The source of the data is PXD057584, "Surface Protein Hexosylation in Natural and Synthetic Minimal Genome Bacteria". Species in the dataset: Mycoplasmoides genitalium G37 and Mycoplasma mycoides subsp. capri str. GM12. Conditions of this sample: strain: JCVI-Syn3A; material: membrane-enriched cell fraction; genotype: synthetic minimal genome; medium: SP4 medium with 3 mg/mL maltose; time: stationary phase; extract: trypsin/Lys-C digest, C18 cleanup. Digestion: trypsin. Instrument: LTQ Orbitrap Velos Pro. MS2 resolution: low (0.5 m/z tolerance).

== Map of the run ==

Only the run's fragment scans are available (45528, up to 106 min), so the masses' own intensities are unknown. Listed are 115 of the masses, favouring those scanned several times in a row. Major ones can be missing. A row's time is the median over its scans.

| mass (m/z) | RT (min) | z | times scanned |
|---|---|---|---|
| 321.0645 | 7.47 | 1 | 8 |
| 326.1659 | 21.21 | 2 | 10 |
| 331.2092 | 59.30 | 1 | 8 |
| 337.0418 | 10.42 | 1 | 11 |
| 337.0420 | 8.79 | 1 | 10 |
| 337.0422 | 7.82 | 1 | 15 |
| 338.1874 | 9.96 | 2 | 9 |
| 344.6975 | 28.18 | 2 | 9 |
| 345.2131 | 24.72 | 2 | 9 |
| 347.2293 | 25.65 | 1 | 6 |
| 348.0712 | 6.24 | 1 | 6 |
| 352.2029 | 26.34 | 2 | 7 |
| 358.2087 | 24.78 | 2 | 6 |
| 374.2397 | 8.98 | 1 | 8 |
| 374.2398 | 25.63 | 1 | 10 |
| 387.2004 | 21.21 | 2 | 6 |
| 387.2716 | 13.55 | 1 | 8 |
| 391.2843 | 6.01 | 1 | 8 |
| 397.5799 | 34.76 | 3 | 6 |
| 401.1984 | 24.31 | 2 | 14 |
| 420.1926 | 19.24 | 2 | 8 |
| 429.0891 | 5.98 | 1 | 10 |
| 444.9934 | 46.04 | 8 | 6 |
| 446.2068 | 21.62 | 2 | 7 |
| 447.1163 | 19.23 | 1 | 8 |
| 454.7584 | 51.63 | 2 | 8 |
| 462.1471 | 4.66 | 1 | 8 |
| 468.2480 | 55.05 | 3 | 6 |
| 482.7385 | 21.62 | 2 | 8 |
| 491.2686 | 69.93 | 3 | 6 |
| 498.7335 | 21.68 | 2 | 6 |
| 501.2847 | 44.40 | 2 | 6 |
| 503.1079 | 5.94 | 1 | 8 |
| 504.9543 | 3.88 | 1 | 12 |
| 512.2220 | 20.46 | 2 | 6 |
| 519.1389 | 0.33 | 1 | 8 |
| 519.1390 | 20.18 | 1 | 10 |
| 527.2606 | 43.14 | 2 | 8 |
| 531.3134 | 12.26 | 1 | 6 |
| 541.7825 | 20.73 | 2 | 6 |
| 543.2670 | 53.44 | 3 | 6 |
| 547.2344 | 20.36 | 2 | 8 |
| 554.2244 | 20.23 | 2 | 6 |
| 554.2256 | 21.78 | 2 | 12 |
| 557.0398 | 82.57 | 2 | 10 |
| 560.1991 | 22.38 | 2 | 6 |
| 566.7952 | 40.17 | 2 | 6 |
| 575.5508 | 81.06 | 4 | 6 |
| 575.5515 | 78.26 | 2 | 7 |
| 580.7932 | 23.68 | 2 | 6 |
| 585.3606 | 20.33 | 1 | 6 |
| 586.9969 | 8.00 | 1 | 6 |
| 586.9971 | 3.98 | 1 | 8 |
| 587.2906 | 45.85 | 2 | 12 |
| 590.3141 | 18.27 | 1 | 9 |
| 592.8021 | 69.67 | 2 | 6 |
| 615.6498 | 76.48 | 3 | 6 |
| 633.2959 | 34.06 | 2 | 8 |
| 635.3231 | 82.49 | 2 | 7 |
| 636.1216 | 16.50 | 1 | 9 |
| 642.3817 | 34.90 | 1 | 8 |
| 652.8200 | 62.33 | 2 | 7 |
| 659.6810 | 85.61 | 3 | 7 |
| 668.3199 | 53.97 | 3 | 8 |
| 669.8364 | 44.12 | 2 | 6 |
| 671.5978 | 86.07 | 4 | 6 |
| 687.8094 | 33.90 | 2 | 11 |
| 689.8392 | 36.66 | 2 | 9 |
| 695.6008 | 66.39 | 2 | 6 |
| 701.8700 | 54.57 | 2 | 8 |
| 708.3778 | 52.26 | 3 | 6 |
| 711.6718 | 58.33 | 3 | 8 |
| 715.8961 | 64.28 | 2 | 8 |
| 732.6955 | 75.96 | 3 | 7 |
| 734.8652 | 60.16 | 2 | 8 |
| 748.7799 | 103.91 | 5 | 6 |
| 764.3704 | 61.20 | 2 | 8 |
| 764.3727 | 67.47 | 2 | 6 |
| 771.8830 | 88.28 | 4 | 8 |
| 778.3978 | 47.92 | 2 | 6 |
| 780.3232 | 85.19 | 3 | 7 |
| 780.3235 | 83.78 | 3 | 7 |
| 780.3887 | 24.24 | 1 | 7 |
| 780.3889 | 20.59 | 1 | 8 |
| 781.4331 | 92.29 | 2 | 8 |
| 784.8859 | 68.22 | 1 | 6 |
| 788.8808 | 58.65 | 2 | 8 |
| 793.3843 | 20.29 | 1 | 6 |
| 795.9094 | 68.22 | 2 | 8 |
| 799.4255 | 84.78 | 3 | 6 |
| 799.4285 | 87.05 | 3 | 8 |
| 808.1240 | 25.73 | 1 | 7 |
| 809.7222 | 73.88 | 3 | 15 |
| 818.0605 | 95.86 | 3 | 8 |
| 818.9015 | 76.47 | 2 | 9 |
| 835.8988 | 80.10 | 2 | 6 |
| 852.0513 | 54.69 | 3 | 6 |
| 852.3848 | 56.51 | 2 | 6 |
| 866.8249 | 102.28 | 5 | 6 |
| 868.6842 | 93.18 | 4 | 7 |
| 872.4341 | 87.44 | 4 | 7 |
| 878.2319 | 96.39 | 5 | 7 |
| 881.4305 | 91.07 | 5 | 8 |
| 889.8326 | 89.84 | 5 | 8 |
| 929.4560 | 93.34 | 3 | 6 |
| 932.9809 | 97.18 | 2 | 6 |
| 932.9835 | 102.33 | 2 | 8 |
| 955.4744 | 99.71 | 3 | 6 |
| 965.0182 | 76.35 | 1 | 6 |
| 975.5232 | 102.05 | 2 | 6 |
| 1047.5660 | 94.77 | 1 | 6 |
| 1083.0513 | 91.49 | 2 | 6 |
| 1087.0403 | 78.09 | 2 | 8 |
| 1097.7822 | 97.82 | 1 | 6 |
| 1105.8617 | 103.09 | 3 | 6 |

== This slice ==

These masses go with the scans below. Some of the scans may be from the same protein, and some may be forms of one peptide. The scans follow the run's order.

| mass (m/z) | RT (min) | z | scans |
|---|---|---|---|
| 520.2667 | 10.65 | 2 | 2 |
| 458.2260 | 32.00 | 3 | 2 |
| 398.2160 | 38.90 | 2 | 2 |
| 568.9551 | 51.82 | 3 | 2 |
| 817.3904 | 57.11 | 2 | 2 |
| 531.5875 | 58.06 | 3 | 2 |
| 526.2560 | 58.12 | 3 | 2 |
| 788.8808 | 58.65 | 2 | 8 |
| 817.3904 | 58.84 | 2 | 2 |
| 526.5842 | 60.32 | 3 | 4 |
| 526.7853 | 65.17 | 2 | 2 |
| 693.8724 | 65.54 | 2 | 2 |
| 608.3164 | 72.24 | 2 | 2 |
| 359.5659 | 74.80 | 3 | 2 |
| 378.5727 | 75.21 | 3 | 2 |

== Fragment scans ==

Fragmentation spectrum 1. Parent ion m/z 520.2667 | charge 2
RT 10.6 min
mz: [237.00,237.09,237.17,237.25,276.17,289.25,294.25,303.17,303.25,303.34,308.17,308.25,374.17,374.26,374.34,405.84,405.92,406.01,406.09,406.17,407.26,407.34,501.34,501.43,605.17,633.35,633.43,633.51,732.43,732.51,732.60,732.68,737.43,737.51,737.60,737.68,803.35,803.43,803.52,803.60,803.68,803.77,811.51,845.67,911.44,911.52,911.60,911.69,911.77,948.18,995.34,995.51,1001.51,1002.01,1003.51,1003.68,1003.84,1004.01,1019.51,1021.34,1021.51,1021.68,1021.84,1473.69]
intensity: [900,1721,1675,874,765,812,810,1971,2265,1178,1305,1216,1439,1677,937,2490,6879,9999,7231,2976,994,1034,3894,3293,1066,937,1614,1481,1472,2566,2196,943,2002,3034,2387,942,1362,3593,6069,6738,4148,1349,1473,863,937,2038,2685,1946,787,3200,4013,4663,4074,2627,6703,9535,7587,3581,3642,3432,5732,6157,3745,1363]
Proposed peptide: VHAVTNDQR
Confidence in the match: tentative
Alternative assignments: none found
Source protein: Glyceraldehyde-3-phosphate dehydrogenase (gap, A0AAE2EJ88, Mycoplasma mycoides), if the peptide is right
Matched peaks: 303.25 y2 +QR, 633.43 y5 +TND, 732.51 y6 +V, 803.60 y7 +A, 237.09 b2 +VH, 308.17 b3 +A, 737.51 b7

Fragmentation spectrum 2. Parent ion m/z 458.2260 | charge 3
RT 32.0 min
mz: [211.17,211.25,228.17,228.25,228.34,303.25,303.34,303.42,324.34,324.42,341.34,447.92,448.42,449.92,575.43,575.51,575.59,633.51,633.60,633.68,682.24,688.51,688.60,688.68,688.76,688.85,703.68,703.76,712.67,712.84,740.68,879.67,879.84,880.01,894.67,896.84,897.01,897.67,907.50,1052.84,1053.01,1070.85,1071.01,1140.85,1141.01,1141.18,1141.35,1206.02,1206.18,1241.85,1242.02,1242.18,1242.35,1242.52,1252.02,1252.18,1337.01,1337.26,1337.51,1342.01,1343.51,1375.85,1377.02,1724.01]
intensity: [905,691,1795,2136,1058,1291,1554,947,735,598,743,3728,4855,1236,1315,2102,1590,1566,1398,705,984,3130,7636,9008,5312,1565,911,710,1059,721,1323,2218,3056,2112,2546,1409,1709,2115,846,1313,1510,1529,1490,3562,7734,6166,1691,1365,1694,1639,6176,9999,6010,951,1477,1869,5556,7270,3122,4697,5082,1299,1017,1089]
Proposed peptide: unknown

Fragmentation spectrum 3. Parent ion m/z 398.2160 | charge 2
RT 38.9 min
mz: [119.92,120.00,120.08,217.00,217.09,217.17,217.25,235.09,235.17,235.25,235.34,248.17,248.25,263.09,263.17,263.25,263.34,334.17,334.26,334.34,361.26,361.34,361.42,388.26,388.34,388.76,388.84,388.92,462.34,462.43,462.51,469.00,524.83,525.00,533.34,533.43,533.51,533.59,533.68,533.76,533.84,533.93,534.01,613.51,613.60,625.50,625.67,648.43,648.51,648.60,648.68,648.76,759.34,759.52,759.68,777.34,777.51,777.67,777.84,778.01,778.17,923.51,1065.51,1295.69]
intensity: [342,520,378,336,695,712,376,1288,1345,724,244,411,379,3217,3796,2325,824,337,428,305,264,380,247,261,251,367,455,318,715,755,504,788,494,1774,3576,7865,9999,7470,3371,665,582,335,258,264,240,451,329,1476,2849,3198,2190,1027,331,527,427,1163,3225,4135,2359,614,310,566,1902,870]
Proposed peptide: FDATLTK
Confidence in the match: leaning
Alternative assignments: none found
Source protein: Glyceraldehyde-3-phosphate dehydrogenase (gap, A0AAE2EJ88, Mycoplasma mycoides), if the peptide is right
Matched peaks: 248.17 y2 +TK, 361.34 y3 +L, 462.43 y4 +T, 533.51 y5 +A, 648.60 y6 +D, 263.17 b2 +FD, 334.26 b3 +A, 235.17 a2

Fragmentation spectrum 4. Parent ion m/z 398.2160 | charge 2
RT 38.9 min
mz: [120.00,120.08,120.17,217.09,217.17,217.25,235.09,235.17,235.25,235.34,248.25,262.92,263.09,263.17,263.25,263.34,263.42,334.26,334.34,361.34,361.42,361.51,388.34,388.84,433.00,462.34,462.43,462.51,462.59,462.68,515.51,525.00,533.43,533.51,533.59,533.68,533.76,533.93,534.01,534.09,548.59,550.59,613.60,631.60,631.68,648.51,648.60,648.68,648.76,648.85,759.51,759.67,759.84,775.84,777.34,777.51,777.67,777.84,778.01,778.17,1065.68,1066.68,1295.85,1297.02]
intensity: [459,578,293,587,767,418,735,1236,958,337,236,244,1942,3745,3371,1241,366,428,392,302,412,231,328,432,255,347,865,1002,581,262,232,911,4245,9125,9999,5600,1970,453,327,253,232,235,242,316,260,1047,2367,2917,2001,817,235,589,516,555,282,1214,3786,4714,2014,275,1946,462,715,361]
Proposed peptide: FDATLTK
Confidence in the match: fairly confident
Alternative assignments: none found
Source protein: Glyceraldehyde-3-phosphate dehydrogenase (gap, A0AAE2EJ88, Mycoplasma mycoides)
Matched peaks: 248.25 y2 +TK, 361.42 y3 +L, 462.51 y4 +T, 533.59 y5 +A, 648.68 y6 +D, 263.17 b2 +FD, 334.26 b3 +A, 548.59 b5 +TL, 515.51 y5-18, 235.17 a2

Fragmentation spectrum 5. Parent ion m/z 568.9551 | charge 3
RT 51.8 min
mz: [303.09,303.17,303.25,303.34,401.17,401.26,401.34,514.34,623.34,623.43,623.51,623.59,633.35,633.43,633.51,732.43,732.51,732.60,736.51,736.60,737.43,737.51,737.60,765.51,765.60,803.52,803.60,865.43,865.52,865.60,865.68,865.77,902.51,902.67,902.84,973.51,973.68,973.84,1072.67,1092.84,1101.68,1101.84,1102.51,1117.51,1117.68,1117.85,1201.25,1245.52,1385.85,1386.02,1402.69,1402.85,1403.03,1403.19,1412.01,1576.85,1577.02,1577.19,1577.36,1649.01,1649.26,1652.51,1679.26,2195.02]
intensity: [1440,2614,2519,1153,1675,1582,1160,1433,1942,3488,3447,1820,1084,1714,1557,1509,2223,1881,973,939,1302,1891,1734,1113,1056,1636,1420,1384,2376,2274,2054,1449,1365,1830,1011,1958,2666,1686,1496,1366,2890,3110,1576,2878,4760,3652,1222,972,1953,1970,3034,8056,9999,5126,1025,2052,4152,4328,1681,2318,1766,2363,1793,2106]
Proposed peptide: KGFMTTVHAVTNDQR
Confidence in the match: fairly confident
Alternative assignments: none found
Source protein: Glyceraldehyde-3-phosphate dehydrogenase (gap, A0AAE2EJ88, Mycoplasma mycoides)
Matched peaks: 303.17 y2 +QR, 633.43 y5 +TND, 732.51 y6 +V, 803.52 y7 +A, 1577.19 y14, 765.51 b7, 902.67 b8 +H, 973.68 b9 +A, 1072.67 b10 +V, 1403.03 b13 +TND, 401.26 y3-17, 514.34 y4-18

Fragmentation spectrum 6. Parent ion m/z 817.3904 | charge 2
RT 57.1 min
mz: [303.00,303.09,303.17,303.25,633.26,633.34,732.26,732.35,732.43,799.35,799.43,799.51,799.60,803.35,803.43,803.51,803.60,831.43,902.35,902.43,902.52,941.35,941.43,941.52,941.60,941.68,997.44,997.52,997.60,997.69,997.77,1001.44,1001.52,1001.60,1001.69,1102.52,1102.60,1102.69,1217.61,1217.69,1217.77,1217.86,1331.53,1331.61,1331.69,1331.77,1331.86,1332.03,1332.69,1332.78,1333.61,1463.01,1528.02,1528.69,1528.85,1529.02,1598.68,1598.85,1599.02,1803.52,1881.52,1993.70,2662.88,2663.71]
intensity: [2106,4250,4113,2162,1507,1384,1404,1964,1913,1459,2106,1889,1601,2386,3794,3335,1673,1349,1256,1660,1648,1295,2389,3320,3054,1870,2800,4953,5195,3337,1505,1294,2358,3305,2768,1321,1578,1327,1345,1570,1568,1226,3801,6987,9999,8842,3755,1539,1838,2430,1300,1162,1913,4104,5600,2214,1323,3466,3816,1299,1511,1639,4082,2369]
Proposed peptide: GFMTTVH[Carbamidomethyl]AVTNDQR
Confidence in the match: tentative
Alternative assignments: none found
Source protein: Glyceraldehyde-3-phosphate dehydrogenase (gap, A0AAE2EJ88, Mycoplasma mycoides), if the peptide is right
Matched peaks: 303.09 y2 +QR, 633.26 y5 +TND, 732.35 y6 +V, 803.43 y7 +A, 997.60 y8 +H[Carbamidomethyl], 831.43 b7, 902.43 b8 +A, 1001.60 b9 +V, 1102.60 b10 +T, 1331.69 b12 +ND

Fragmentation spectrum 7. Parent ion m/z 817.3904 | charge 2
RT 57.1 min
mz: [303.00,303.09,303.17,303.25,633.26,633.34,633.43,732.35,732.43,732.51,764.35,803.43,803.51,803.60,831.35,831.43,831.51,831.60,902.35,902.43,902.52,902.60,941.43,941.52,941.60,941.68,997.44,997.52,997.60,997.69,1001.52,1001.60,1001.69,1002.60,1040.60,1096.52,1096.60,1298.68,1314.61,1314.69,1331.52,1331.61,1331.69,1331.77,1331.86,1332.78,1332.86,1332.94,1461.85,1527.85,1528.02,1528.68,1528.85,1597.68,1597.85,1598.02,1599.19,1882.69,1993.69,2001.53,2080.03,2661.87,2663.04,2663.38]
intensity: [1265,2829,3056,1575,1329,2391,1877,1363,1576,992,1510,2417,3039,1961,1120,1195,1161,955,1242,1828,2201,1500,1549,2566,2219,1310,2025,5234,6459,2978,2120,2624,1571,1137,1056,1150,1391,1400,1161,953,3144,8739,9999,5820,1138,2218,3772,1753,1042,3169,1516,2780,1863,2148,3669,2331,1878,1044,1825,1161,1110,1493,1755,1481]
Relative to scan 5, this peptide measures about 71.08 Da lighter. Recurring here: scan 5's y2, y5, y6 and y7. Shifted by that mass: scan 5's b8 to 831.43 (b7 here), b9 to 902.52 (b8 here), b10 to 1001.60 (b9 here), b13 to 1331.69 (b12 here).
Proposed peptide: GFMTTVH[Carbamidomethyl]AVTNDQR
Confidence in the match: fairly confident
Alternative assignments: none found
Source protein: Glyceraldehyde-3-phosphate dehydrogenase (gap, A0AAE2EJ88, Mycoplasma mycoides)
Matched peaks: 303.17 y2 +QR, 633.34 y5 +TND, 732.43 y6 +V, 803.51 y7 +A, 997.60 y8 +H[Carbamidomethyl], 1096.60 y9 +V, 1298.68 y11 +TT, 831.43 b7, 902.52 b8 +A, 1001.60 b9 +V, 1331.69 b12 +TND, 1314.61 b12-17

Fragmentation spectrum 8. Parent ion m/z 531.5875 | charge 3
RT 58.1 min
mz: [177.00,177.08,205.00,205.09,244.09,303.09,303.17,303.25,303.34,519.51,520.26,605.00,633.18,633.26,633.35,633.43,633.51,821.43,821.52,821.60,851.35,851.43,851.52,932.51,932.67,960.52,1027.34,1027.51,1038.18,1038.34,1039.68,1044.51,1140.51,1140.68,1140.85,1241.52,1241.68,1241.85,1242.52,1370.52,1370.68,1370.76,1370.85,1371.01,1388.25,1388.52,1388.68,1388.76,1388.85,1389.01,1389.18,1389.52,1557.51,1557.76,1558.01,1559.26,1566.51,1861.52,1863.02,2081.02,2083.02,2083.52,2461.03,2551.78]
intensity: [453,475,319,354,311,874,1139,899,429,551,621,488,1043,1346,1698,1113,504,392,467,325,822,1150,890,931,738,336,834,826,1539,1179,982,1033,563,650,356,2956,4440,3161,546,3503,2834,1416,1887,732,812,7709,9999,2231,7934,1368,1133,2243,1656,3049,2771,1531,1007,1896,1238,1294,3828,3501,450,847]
Relative to scan 7, this peptide measures about 41.03 Da lighter. The peaks in common include scan 7's y2 and y5. Shifted by that mass: scan 7's b9 to 960.52.
Proposed peptide: GFM[Oxidation]TTVHAVTNDQR
Confidence in the match: fairly confident
Alternative assignments: none found
Source protein: Glyceraldehyde-3-phosphate dehydrogenase (gap, A0AAE2EJ88, Mycoplasma mycoides)
Matched peaks: 303.17 y2 +QR, 633.35 y5 +TND, 1039.68 y9, 520.26 y9(2+), 1140.68 y10 +T, 1241.68 y11 +T, 1388.68 y12 +M[Oxidation], 205.09 b2 +GF, 960.52 b9, 1370.68 y12-18, 177.08 a2

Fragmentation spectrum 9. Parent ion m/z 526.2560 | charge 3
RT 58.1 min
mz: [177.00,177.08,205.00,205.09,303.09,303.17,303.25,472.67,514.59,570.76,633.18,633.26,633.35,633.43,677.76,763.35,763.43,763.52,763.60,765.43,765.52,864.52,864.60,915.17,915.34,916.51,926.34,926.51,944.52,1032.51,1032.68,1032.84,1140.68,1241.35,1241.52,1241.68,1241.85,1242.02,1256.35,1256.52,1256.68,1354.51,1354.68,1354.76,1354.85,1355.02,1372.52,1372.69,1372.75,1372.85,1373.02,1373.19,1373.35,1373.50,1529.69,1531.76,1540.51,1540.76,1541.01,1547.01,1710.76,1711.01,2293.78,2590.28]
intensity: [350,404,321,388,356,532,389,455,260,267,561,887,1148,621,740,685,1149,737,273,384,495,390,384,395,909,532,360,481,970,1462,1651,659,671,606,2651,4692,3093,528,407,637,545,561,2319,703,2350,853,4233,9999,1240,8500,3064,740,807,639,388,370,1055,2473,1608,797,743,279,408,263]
Against scan 7, the neutral mass is about 57.02 Da lighter. Shared peaks include that scan's y2 and y5. Shifted by that mass: scan 7's b9 to 944.52, y11 to 1241.68.
Proposed peptide: GFMTTVHAVTNDQR
Confidence in the match: fairly confident
Alternative assignments: none found
Source protein: Glyceraldehyde-3-phosphate dehydrogenase (gap, A0AAE2EJ88, Mycoplasma mycoides)
Matched peaks: 303.17 y2 +QR, 633.35 y5 +TND, 1140.68 y10, 570.76 y10(2+), 1241.68 y11 +T, 1372.69 y12 +M, 205.09 b2 +GF, 944.52 b9, 472.67 b9(2+), 1354.85 y12-18, 926.51 b9-18, 1256.52 b12-18, 177.08 a2

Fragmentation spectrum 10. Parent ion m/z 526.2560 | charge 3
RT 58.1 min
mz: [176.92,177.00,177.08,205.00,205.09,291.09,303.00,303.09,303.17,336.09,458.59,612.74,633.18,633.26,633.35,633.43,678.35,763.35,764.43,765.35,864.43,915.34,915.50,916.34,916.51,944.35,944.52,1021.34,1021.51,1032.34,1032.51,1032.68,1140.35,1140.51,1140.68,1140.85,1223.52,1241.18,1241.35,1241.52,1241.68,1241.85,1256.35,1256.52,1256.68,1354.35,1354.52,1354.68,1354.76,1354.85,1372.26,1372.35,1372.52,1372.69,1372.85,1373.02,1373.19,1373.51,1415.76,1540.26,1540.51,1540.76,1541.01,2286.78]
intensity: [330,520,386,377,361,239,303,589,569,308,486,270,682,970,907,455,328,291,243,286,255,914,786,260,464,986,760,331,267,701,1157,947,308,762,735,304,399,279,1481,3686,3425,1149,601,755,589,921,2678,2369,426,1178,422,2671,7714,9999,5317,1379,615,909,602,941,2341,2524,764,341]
The same precursor as scan 9 and at about the same time. Recurring here: scan 9's b2, b9, y2, y5, y10, y11 and y12.
Proposed peptide: GFMTTVHAVTNDQR
Confidence in the match: fairly confident
Alternative assignments: none found
Source protein: Glyceraldehyde-3-phosphate dehydrogenase (gap, A0AAE2EJ88, Mycoplasma mycoides)
Matched peaks: 303.09 y2 +QR, 633.26 y5 +TND, 1140.51 y10, 1241.52 y11 +T, 1372.69 y12 +M, 205.00 b2 +GF, 336.09 b3 +M, 944.35 b9, 1021.51 y9-18, 1223.52 y11-18, 1354.52 y12-18, 1256.52 b12-18, 177.00 a2

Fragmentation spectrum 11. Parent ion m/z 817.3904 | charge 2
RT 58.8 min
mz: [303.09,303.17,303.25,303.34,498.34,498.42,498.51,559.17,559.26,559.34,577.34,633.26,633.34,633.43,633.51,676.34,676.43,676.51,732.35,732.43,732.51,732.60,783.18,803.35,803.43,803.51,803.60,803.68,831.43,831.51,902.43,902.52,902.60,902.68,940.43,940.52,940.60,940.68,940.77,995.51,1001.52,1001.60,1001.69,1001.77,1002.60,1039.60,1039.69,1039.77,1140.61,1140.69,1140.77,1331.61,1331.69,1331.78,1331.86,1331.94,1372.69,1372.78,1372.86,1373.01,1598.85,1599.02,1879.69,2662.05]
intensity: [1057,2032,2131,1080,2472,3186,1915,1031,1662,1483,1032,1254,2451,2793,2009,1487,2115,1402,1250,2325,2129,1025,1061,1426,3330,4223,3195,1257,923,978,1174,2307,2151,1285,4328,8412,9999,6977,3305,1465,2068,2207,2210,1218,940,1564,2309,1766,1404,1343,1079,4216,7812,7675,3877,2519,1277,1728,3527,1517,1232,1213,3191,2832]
Proposed peptide: [Carbamidomethyl]-GFMTTVHAVTNDQR
Confidence in the match: doubtful
Alternative assignments: GFM[Carbamidomethyl]TTVHAVTNDQR - doubtful
Source protein: Glyceraldehyde-3-phosphate dehydrogenase (gap, A0AAE2EJ88, Mycoplasma mycoides), if the peptide is right
Matched peaks under the best match: 303.25 y2 +QR, 633.43 y5 +TND, 732.43 y6 +V, 803.51 y7 +A, 940.60 y8 +H, 1039.69 y9 +V, 1140.61 y10 +T, 1372.86 y12 +MT, 831.51 b7, 902.52 b8 +A, 1001.69 b9 +V, 1331.69 b12 +TND, 577.34 b5-18, 676.43 b6-18

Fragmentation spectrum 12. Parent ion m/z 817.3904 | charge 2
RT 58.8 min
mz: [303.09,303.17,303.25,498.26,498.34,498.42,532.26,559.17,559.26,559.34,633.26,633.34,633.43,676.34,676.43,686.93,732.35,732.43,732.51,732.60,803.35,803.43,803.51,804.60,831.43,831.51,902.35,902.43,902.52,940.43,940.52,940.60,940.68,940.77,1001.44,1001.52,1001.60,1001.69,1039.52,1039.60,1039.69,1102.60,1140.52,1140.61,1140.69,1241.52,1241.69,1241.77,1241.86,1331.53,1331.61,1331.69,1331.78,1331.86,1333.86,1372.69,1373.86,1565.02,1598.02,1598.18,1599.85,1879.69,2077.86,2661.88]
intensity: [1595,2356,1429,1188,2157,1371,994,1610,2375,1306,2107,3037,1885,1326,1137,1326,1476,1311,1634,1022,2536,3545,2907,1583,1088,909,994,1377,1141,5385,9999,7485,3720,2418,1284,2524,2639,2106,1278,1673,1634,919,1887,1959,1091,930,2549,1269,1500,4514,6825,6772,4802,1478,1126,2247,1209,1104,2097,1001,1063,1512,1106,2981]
The same precursor as scan 7, but 2 min later. A modification may sit on another residue here, which would move the fragments between the two sites. Shared peaks include that scan's b7, b8, b9, b12, y2, y5, y6 and y7.
Proposed peptide: [Carbamidomethyl]-GFMTTVHAVTNDQR
Confidence in the match: tentative
Alternative assignments: none found
Source protein: Glyceraldehyde-3-phosphate dehydrogenase (gap, A0AAE2EJ88, Mycoplasma mycoides), if the peptide is right
Matched peaks: 303.17 y2 +QR, 532.26 y4 +ND, 633.34 y5 +T, 732.51 y6 +V, 803.43 y7 +A, 940.52 y8 +H, 1039.60 y9 +V, 1140.61 y10 +T, 1241.69 y11 +T, 1372.69 y12 +M, 686.93 y12(2+), 831.43 b7, 902.43 b8 +A, 1001.60 b9 +V, 1102.60 b10 +T, 1331.61 b12 +ND, 676.34 b6-18, 1373.86 y12 iso1

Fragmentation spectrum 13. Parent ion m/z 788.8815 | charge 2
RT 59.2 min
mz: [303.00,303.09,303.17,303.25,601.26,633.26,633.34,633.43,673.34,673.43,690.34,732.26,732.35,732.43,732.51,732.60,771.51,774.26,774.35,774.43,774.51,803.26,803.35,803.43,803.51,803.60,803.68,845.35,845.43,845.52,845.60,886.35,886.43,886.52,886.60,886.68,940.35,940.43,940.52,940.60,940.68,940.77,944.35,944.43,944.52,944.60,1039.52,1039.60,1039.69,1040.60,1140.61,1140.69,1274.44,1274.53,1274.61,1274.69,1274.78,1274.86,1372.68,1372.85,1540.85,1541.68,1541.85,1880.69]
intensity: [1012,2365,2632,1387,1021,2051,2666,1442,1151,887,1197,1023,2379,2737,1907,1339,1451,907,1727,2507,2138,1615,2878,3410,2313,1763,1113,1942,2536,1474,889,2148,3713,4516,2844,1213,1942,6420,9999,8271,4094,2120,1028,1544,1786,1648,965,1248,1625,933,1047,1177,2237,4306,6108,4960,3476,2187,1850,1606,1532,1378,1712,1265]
The same neutral mass as scan 9, at another charge. The peaks in common include scan 9's b9, y2, y5, y10 and y12.
Proposed peptide: GFMTTVHAVTNDQR
Confidence in the match: confident
Alternative assignments: none found
Source protein: Glyceraldehyde-3-phosphate dehydrogenase (gap, A0AAE2EJ88, Mycoplasma mycoides)
Matched peaks: 303.17 y2 +QR, 633.34 y5 +TND, 732.43 y6 +V, 803.43 y7 +A, 940.52 y8 +H, 1039.69 y9 +V, 1140.69 y10 +T, 1372.68 y12 +MT, 774.43 b7, 845.43 b8 +A, 944.52 b9 +V, 1274.61 b12 +TND, 1040.60 y9 iso1

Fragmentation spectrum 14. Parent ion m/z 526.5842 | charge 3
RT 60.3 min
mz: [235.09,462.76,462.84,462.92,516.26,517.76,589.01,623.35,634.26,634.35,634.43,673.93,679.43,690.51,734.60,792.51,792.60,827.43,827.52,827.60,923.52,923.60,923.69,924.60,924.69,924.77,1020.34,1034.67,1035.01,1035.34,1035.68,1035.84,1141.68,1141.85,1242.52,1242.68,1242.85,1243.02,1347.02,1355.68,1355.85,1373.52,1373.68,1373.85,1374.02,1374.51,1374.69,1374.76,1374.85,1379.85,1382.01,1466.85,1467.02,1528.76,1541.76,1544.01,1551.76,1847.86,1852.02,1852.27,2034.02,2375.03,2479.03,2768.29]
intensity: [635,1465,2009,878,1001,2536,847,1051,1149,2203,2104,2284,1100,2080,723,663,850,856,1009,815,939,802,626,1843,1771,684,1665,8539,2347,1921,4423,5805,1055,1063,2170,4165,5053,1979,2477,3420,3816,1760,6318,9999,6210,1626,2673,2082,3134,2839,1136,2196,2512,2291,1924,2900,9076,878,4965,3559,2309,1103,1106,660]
Proposed peptide: not identified

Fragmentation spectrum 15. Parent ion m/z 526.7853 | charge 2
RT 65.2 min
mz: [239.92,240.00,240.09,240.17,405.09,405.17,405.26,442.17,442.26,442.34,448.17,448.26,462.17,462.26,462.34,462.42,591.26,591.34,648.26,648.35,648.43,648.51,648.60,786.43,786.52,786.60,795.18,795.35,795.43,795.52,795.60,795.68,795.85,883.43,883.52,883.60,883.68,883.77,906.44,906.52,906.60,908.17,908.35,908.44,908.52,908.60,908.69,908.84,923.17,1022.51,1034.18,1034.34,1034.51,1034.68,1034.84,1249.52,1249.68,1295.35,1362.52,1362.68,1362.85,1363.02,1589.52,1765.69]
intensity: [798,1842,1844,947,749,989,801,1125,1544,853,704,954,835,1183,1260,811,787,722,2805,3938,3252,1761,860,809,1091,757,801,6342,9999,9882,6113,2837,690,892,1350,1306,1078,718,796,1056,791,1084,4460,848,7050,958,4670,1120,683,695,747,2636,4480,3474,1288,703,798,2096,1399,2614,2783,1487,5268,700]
Against scan 4, the neutral mass is about 257.14 Da heavier. Shared peaks include scan 4's y4 and y6. Shifted by that mass: that scan's b3 to 591.26 (b6 here).
Proposed peptide: GSIFDATLTK
Confidence in the match: leaning
Alternative assignments: none found
Source protein: Glyceraldehyde-3-phosphate dehydrogenase (gap, A0AAE2EJ88, Mycoplasma mycoides), if the peptide is right
Matched peaks: 462.34 y4, 648.35 y6 +DA, 795.43 y7 +F, 908.52 y8 +I, 405.17 b4, 591.26 b6 +DA, 906.52 b9 +TLT, 240.09 b3-18

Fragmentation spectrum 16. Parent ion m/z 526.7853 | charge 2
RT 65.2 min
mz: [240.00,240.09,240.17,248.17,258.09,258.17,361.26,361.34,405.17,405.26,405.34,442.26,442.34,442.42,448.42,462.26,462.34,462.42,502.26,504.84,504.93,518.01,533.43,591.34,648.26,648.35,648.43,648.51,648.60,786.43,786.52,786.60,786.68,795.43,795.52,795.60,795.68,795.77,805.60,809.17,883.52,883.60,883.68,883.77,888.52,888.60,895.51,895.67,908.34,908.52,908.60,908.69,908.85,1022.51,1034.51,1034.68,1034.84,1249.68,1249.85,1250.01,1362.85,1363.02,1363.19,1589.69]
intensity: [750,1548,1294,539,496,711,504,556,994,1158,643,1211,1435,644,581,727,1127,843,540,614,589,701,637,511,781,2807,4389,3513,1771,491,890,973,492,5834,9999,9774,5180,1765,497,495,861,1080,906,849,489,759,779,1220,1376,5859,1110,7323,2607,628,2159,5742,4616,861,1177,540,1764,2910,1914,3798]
Against scan 4, the neutral mass is about 257.14 Da heavier. The peaks in common include scan 4's y2, y3, y4, y5 and y6. Shifted by that mass: scan 4's b3 to 591.34 (b6 here), b5 to 805.60 (b8 here).
Proposed peptide: GSIFDATLTK
Confidence in the match: fairly confident
Alternative assignments: none found
Source protein: Glyceraldehyde-3-phosphate dehydrogenase (gap, A0AAE2EJ88, Mycoplasma mycoides)
Matched peaks: 248.17 y2 +TK, 361.34 y3 +L, 462.34 y4 +T, 533.43 y5 +A, 648.43 y6 +D, 795.52 y7 +F, 908.69 y8 +I, 258.17 b3 +GSI, 405.26 b4 +F, 591.34 b6 +DA, 805.60 b8 +TL, 240.09 b3-18, 502.26 b5-18, 888.60 b9-18, 518.01 precursor-18(2+)

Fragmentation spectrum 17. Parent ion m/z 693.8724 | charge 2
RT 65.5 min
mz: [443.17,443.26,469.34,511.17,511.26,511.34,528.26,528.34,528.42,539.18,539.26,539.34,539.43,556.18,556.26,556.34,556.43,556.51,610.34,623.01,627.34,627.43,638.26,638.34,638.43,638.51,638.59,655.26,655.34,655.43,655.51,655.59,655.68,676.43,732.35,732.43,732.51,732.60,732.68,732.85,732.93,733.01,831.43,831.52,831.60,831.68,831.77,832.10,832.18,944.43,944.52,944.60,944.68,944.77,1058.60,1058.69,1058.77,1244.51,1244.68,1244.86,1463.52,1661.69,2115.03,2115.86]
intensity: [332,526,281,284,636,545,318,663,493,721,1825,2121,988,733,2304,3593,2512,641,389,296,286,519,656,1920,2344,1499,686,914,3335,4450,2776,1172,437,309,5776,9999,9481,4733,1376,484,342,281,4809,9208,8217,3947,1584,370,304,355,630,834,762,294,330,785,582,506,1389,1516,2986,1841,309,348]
Proposed peptide: AAWNIVPSTTGAAK
Confidence in the match: fairly confident
Alternative assignments: none found
Source protein: Glyceraldehyde-3-phosphate dehydrogenase (gap, A0AAE2EJ88, Mycoplasma mycoides)
Matched peaks: 732.43 y8, 831.52 y9 +V, 944.60 y10 +I, 1058.69 y11 +N, 1244.86 y12 +W, 623.01 y12(2+), 443.26 b4, 556.34 b5 +I, 655.43 b6 +V, 539.34 b5-17, 638.43 b6-17, 528.34 a5, 627.43 a6

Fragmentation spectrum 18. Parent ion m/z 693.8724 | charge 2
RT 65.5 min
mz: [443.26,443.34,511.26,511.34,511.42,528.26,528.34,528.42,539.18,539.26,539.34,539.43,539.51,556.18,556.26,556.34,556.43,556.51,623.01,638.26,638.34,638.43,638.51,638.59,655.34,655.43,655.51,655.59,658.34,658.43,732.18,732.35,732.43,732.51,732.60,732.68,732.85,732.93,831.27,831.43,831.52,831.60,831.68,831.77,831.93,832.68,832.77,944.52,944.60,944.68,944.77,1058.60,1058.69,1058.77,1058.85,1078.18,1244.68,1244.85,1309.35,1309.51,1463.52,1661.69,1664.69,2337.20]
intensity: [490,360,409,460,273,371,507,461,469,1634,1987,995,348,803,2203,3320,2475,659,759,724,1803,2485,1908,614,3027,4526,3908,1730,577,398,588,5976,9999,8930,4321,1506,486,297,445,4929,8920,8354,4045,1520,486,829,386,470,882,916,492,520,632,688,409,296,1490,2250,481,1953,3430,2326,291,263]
Same precursor as scan 17 and at about the same time. Recurring here: scan 17's b5, b6, y8, y9, y10, y11, y12 and y12(2+).
Proposed peptide: AAWNIVPSTTGAAK
Confidence in the match: fairly confident
Alternative assignments: none found
Source protein: Glyceraldehyde-3-phosphate dehydrogenase (gap, A0AAE2EJ88, Mycoplasma mycoides)
Matched peaks: 732.43 y8, 831.52 y9 +V, 944.68 y10 +I, 1058.77 y11 +N, 1244.85 y12 +W, 623.01 y12(2+), 658.34 y13(2+) +A, 443.26 b4, 556.34 b5 +I, 655.43 b6 +V, 539.34 b5-17, 638.43 b6-17, 528.34 a5

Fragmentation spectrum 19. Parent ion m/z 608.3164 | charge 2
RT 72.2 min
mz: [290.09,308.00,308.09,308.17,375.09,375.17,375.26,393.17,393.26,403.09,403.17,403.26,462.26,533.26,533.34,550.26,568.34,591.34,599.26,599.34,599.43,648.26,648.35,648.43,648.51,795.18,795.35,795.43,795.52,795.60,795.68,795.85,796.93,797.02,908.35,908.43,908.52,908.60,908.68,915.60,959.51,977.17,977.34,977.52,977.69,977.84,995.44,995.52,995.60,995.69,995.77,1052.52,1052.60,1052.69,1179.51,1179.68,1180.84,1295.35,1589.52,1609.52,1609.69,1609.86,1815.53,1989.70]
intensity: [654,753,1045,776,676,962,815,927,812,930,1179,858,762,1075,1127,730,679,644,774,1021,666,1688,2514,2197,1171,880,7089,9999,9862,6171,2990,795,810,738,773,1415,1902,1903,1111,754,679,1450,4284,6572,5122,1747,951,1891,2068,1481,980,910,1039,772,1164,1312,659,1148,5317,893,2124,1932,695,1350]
Compared with scan 16, the neutral mass is about 163.06 Da heavier. The peaks in common include that scan's y4, y5, y6, y7 and y8. Shifted by that mass: scan 16's b4 to 568.34 (b5 here).
Proposed peptide: YGSIFDATLTK
Confidence in the match: confident
Alternative assignments: none found
Source protein: Glyceraldehyde-3-phosphate dehydrogenase (gap, A0AAE2EJ88, Mycoplasma mycoides)
Matched peaks: 462.26 y4, 533.34 y5 +A, 648.35 y6 +D, 795.43 y7 +F, 908.60 y8 +I, 995.60 y9 +S, 1052.60 y10 +G, 308.09 b3 +YGS, 568.34 b5 +IF, 290.09 b3-18, 403.17 b4-18, 550.26 b5-18, 393.17 a4, 599.34 precursor-18(2+)

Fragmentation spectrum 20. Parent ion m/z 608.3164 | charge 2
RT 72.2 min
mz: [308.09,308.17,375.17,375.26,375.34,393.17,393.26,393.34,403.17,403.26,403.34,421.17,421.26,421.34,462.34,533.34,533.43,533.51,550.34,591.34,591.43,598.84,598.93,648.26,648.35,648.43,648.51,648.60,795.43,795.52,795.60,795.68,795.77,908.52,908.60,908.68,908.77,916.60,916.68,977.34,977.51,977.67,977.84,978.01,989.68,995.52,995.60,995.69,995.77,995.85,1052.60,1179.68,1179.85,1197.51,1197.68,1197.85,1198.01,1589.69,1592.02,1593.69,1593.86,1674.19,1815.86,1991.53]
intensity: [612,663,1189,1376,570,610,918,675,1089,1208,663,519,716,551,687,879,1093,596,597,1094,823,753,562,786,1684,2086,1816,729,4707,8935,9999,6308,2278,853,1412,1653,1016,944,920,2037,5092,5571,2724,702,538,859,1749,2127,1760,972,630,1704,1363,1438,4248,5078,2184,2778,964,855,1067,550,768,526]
The same precursor as scan 19 and at about the same time. Shared peaks include that scan's b3, y4, y5, y6, y7, y8, y9 and y10.
Proposed peptide: YGSIFDATLTK
Confidence in the match: fairly confident
Alternative assignments: none found
Source protein: Glyceraldehyde-3-phosphate dehydrogenase (gap, A0AAE2EJ88, Mycoplasma mycoides)
Matched peaks: 462.34 y4, 533.43 y5 +A, 648.43 y6 +D, 795.60 y7 +F, 908.68 y8 +I, 995.69 y9 +S, 1052.60 y10 +G, 308.17 b3 +YGS, 421.26 b4 +I, 403.26 b4-18, 550.34 b5-18, 393.26 a4

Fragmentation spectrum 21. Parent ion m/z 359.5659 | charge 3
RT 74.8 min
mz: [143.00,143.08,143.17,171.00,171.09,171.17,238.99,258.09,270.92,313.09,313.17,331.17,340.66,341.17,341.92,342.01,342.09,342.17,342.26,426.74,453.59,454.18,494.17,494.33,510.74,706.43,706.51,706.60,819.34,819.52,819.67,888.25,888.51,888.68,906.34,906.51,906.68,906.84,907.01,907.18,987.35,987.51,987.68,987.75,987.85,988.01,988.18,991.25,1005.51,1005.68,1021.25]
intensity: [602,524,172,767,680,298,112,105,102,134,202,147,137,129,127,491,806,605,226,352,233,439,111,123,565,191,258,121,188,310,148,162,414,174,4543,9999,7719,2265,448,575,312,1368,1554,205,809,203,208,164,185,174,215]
Proposed peptide: AVSLVLPHLK
Confidence in the match: fairly confident
Alternative assignments: none found
Source protein: Glyceraldehyde-3-phosphate dehydrogenase (gap, A0AAE2EJ88, Mycoplasma mycoides)
Matched peaks: 706.51 y6, 819.52 y7 +L, 906.51 y8 +S, 1005.68 y9 +V, 171.00 b2 +AV, 888.51 y8-18, 987.68 y9-18, 143.00 a2

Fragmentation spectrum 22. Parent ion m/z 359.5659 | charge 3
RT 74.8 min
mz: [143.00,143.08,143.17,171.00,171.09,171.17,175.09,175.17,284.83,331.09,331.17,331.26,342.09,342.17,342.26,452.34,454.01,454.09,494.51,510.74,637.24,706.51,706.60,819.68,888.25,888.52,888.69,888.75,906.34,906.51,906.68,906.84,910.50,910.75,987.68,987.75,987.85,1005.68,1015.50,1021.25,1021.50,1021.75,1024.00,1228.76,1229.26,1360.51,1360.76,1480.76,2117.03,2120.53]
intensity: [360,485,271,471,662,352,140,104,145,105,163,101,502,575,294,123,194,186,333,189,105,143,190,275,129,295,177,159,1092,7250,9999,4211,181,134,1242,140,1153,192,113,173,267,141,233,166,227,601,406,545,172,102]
Same precursor as scan 21 and at about the same time. Recurring here: that scan's b2, y6, y7, y8 and y9.
Proposed peptide: AVSLVLPHLK
Confidence in the match: fairly confident
Alternative assignments: none found
Source protein: Glyceraldehyde-3-phosphate dehydrogenase (gap, A0AAE2EJ88, Mycoplasma mycoides)
Matched peaks: 706.60 y6, 819.68 y7 +L, 906.68 y8 +S, 1005.68 y9 +V, 171.09 b2 +AV, 888.52 y8-18, 987.68 y9-18, 143.08 a2

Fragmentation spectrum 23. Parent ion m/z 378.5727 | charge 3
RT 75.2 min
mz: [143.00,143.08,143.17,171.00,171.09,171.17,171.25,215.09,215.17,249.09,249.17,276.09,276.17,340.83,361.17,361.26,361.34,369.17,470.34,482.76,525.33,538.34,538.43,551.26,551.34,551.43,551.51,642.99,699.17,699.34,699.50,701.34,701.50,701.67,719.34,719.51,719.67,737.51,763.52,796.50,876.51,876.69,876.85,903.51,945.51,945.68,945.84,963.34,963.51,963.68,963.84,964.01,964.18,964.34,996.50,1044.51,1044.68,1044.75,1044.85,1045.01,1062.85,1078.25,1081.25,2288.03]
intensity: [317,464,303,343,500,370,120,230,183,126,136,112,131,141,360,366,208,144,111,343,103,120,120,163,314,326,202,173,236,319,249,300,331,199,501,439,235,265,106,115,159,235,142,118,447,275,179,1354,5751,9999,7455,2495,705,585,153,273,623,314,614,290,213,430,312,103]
Compared with scan 21, this peptide measures about 57.02 Da heavier. Shared peaks include scan 21's b2. Moved by the same mass: scan 21's y6 to 763.52, y7 to 876.69, y8 to 963.68, y9 to 1062.85.
Proposed peptide: AVSLVLPH[Carbamidomethyl]LK
Confidence in the match: tentative
Alternative assignments: none found
Source protein: Glyceraldehyde-3-phosphate dehydrogenase (gap, A0AAE2EJ88, Mycoplasma mycoides), if the peptide is right
Matched peaks: 551.43 y4, 763.52 y6 +VL, 876.69 y7 +L, 963.68 y8 +S, 482.76 y8(2+), 1062.85 y9 +V, 171.09 b2 +AV, 470.34 b5 +SLV, 945.68 y8-18, 1044.68 y9-18, 143.08 a2

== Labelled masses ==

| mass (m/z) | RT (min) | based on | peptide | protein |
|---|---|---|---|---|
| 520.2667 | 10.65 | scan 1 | VHAVTNDQR (uncertain) | gap, if the peptide is right |
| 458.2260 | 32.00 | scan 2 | unassigned | - |
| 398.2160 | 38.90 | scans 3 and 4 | FDATLTK | gap |
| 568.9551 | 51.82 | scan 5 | KGFMTTVHAVTNDQR | gap |
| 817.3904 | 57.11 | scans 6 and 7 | GFMTTVH[Carbamidomethyl]AVTNDQR | gap |
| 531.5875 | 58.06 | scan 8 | GFM[Oxidation]TTVHAVTNDQR | gap |
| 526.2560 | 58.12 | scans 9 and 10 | GFMTTVHAVTNDQR | gap |
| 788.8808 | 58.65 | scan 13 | GFMTTVHAVTNDQR | gap |
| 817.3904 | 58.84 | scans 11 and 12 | [Carbamidomethyl]-GFMTTVHAVTNDQR (uncertain) | gap, if the peptide is right |
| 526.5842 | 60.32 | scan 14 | unassigned | - |
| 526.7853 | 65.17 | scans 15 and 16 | GSIFDATLTK | gap |
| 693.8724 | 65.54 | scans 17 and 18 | AAWNIVPSTTGAAK | gap |
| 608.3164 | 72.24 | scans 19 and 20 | YGSIFDATLTK | gap |
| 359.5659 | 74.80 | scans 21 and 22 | AVSLVLPHLK | gap |
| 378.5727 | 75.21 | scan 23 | AVSLVLPH[Carbamidomethyl]LK (uncertain) | gap, if the peptide is right |

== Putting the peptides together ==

- Scans 4, 5, 7, 8, 9, 10, 13, 16, 17, 18, 19, 20, 21 and 22: 7 peptides of Glyceraldehyde-3-phosphate dehydrogenase (gap, A0AAE2EJ88, Mycoplasma mycoides). These scans cover residues 171-185, 200-223 and 292-302 of its 338 residues. Scans 1, 3, 6, 11, 12, 15 and 23 may belong here too.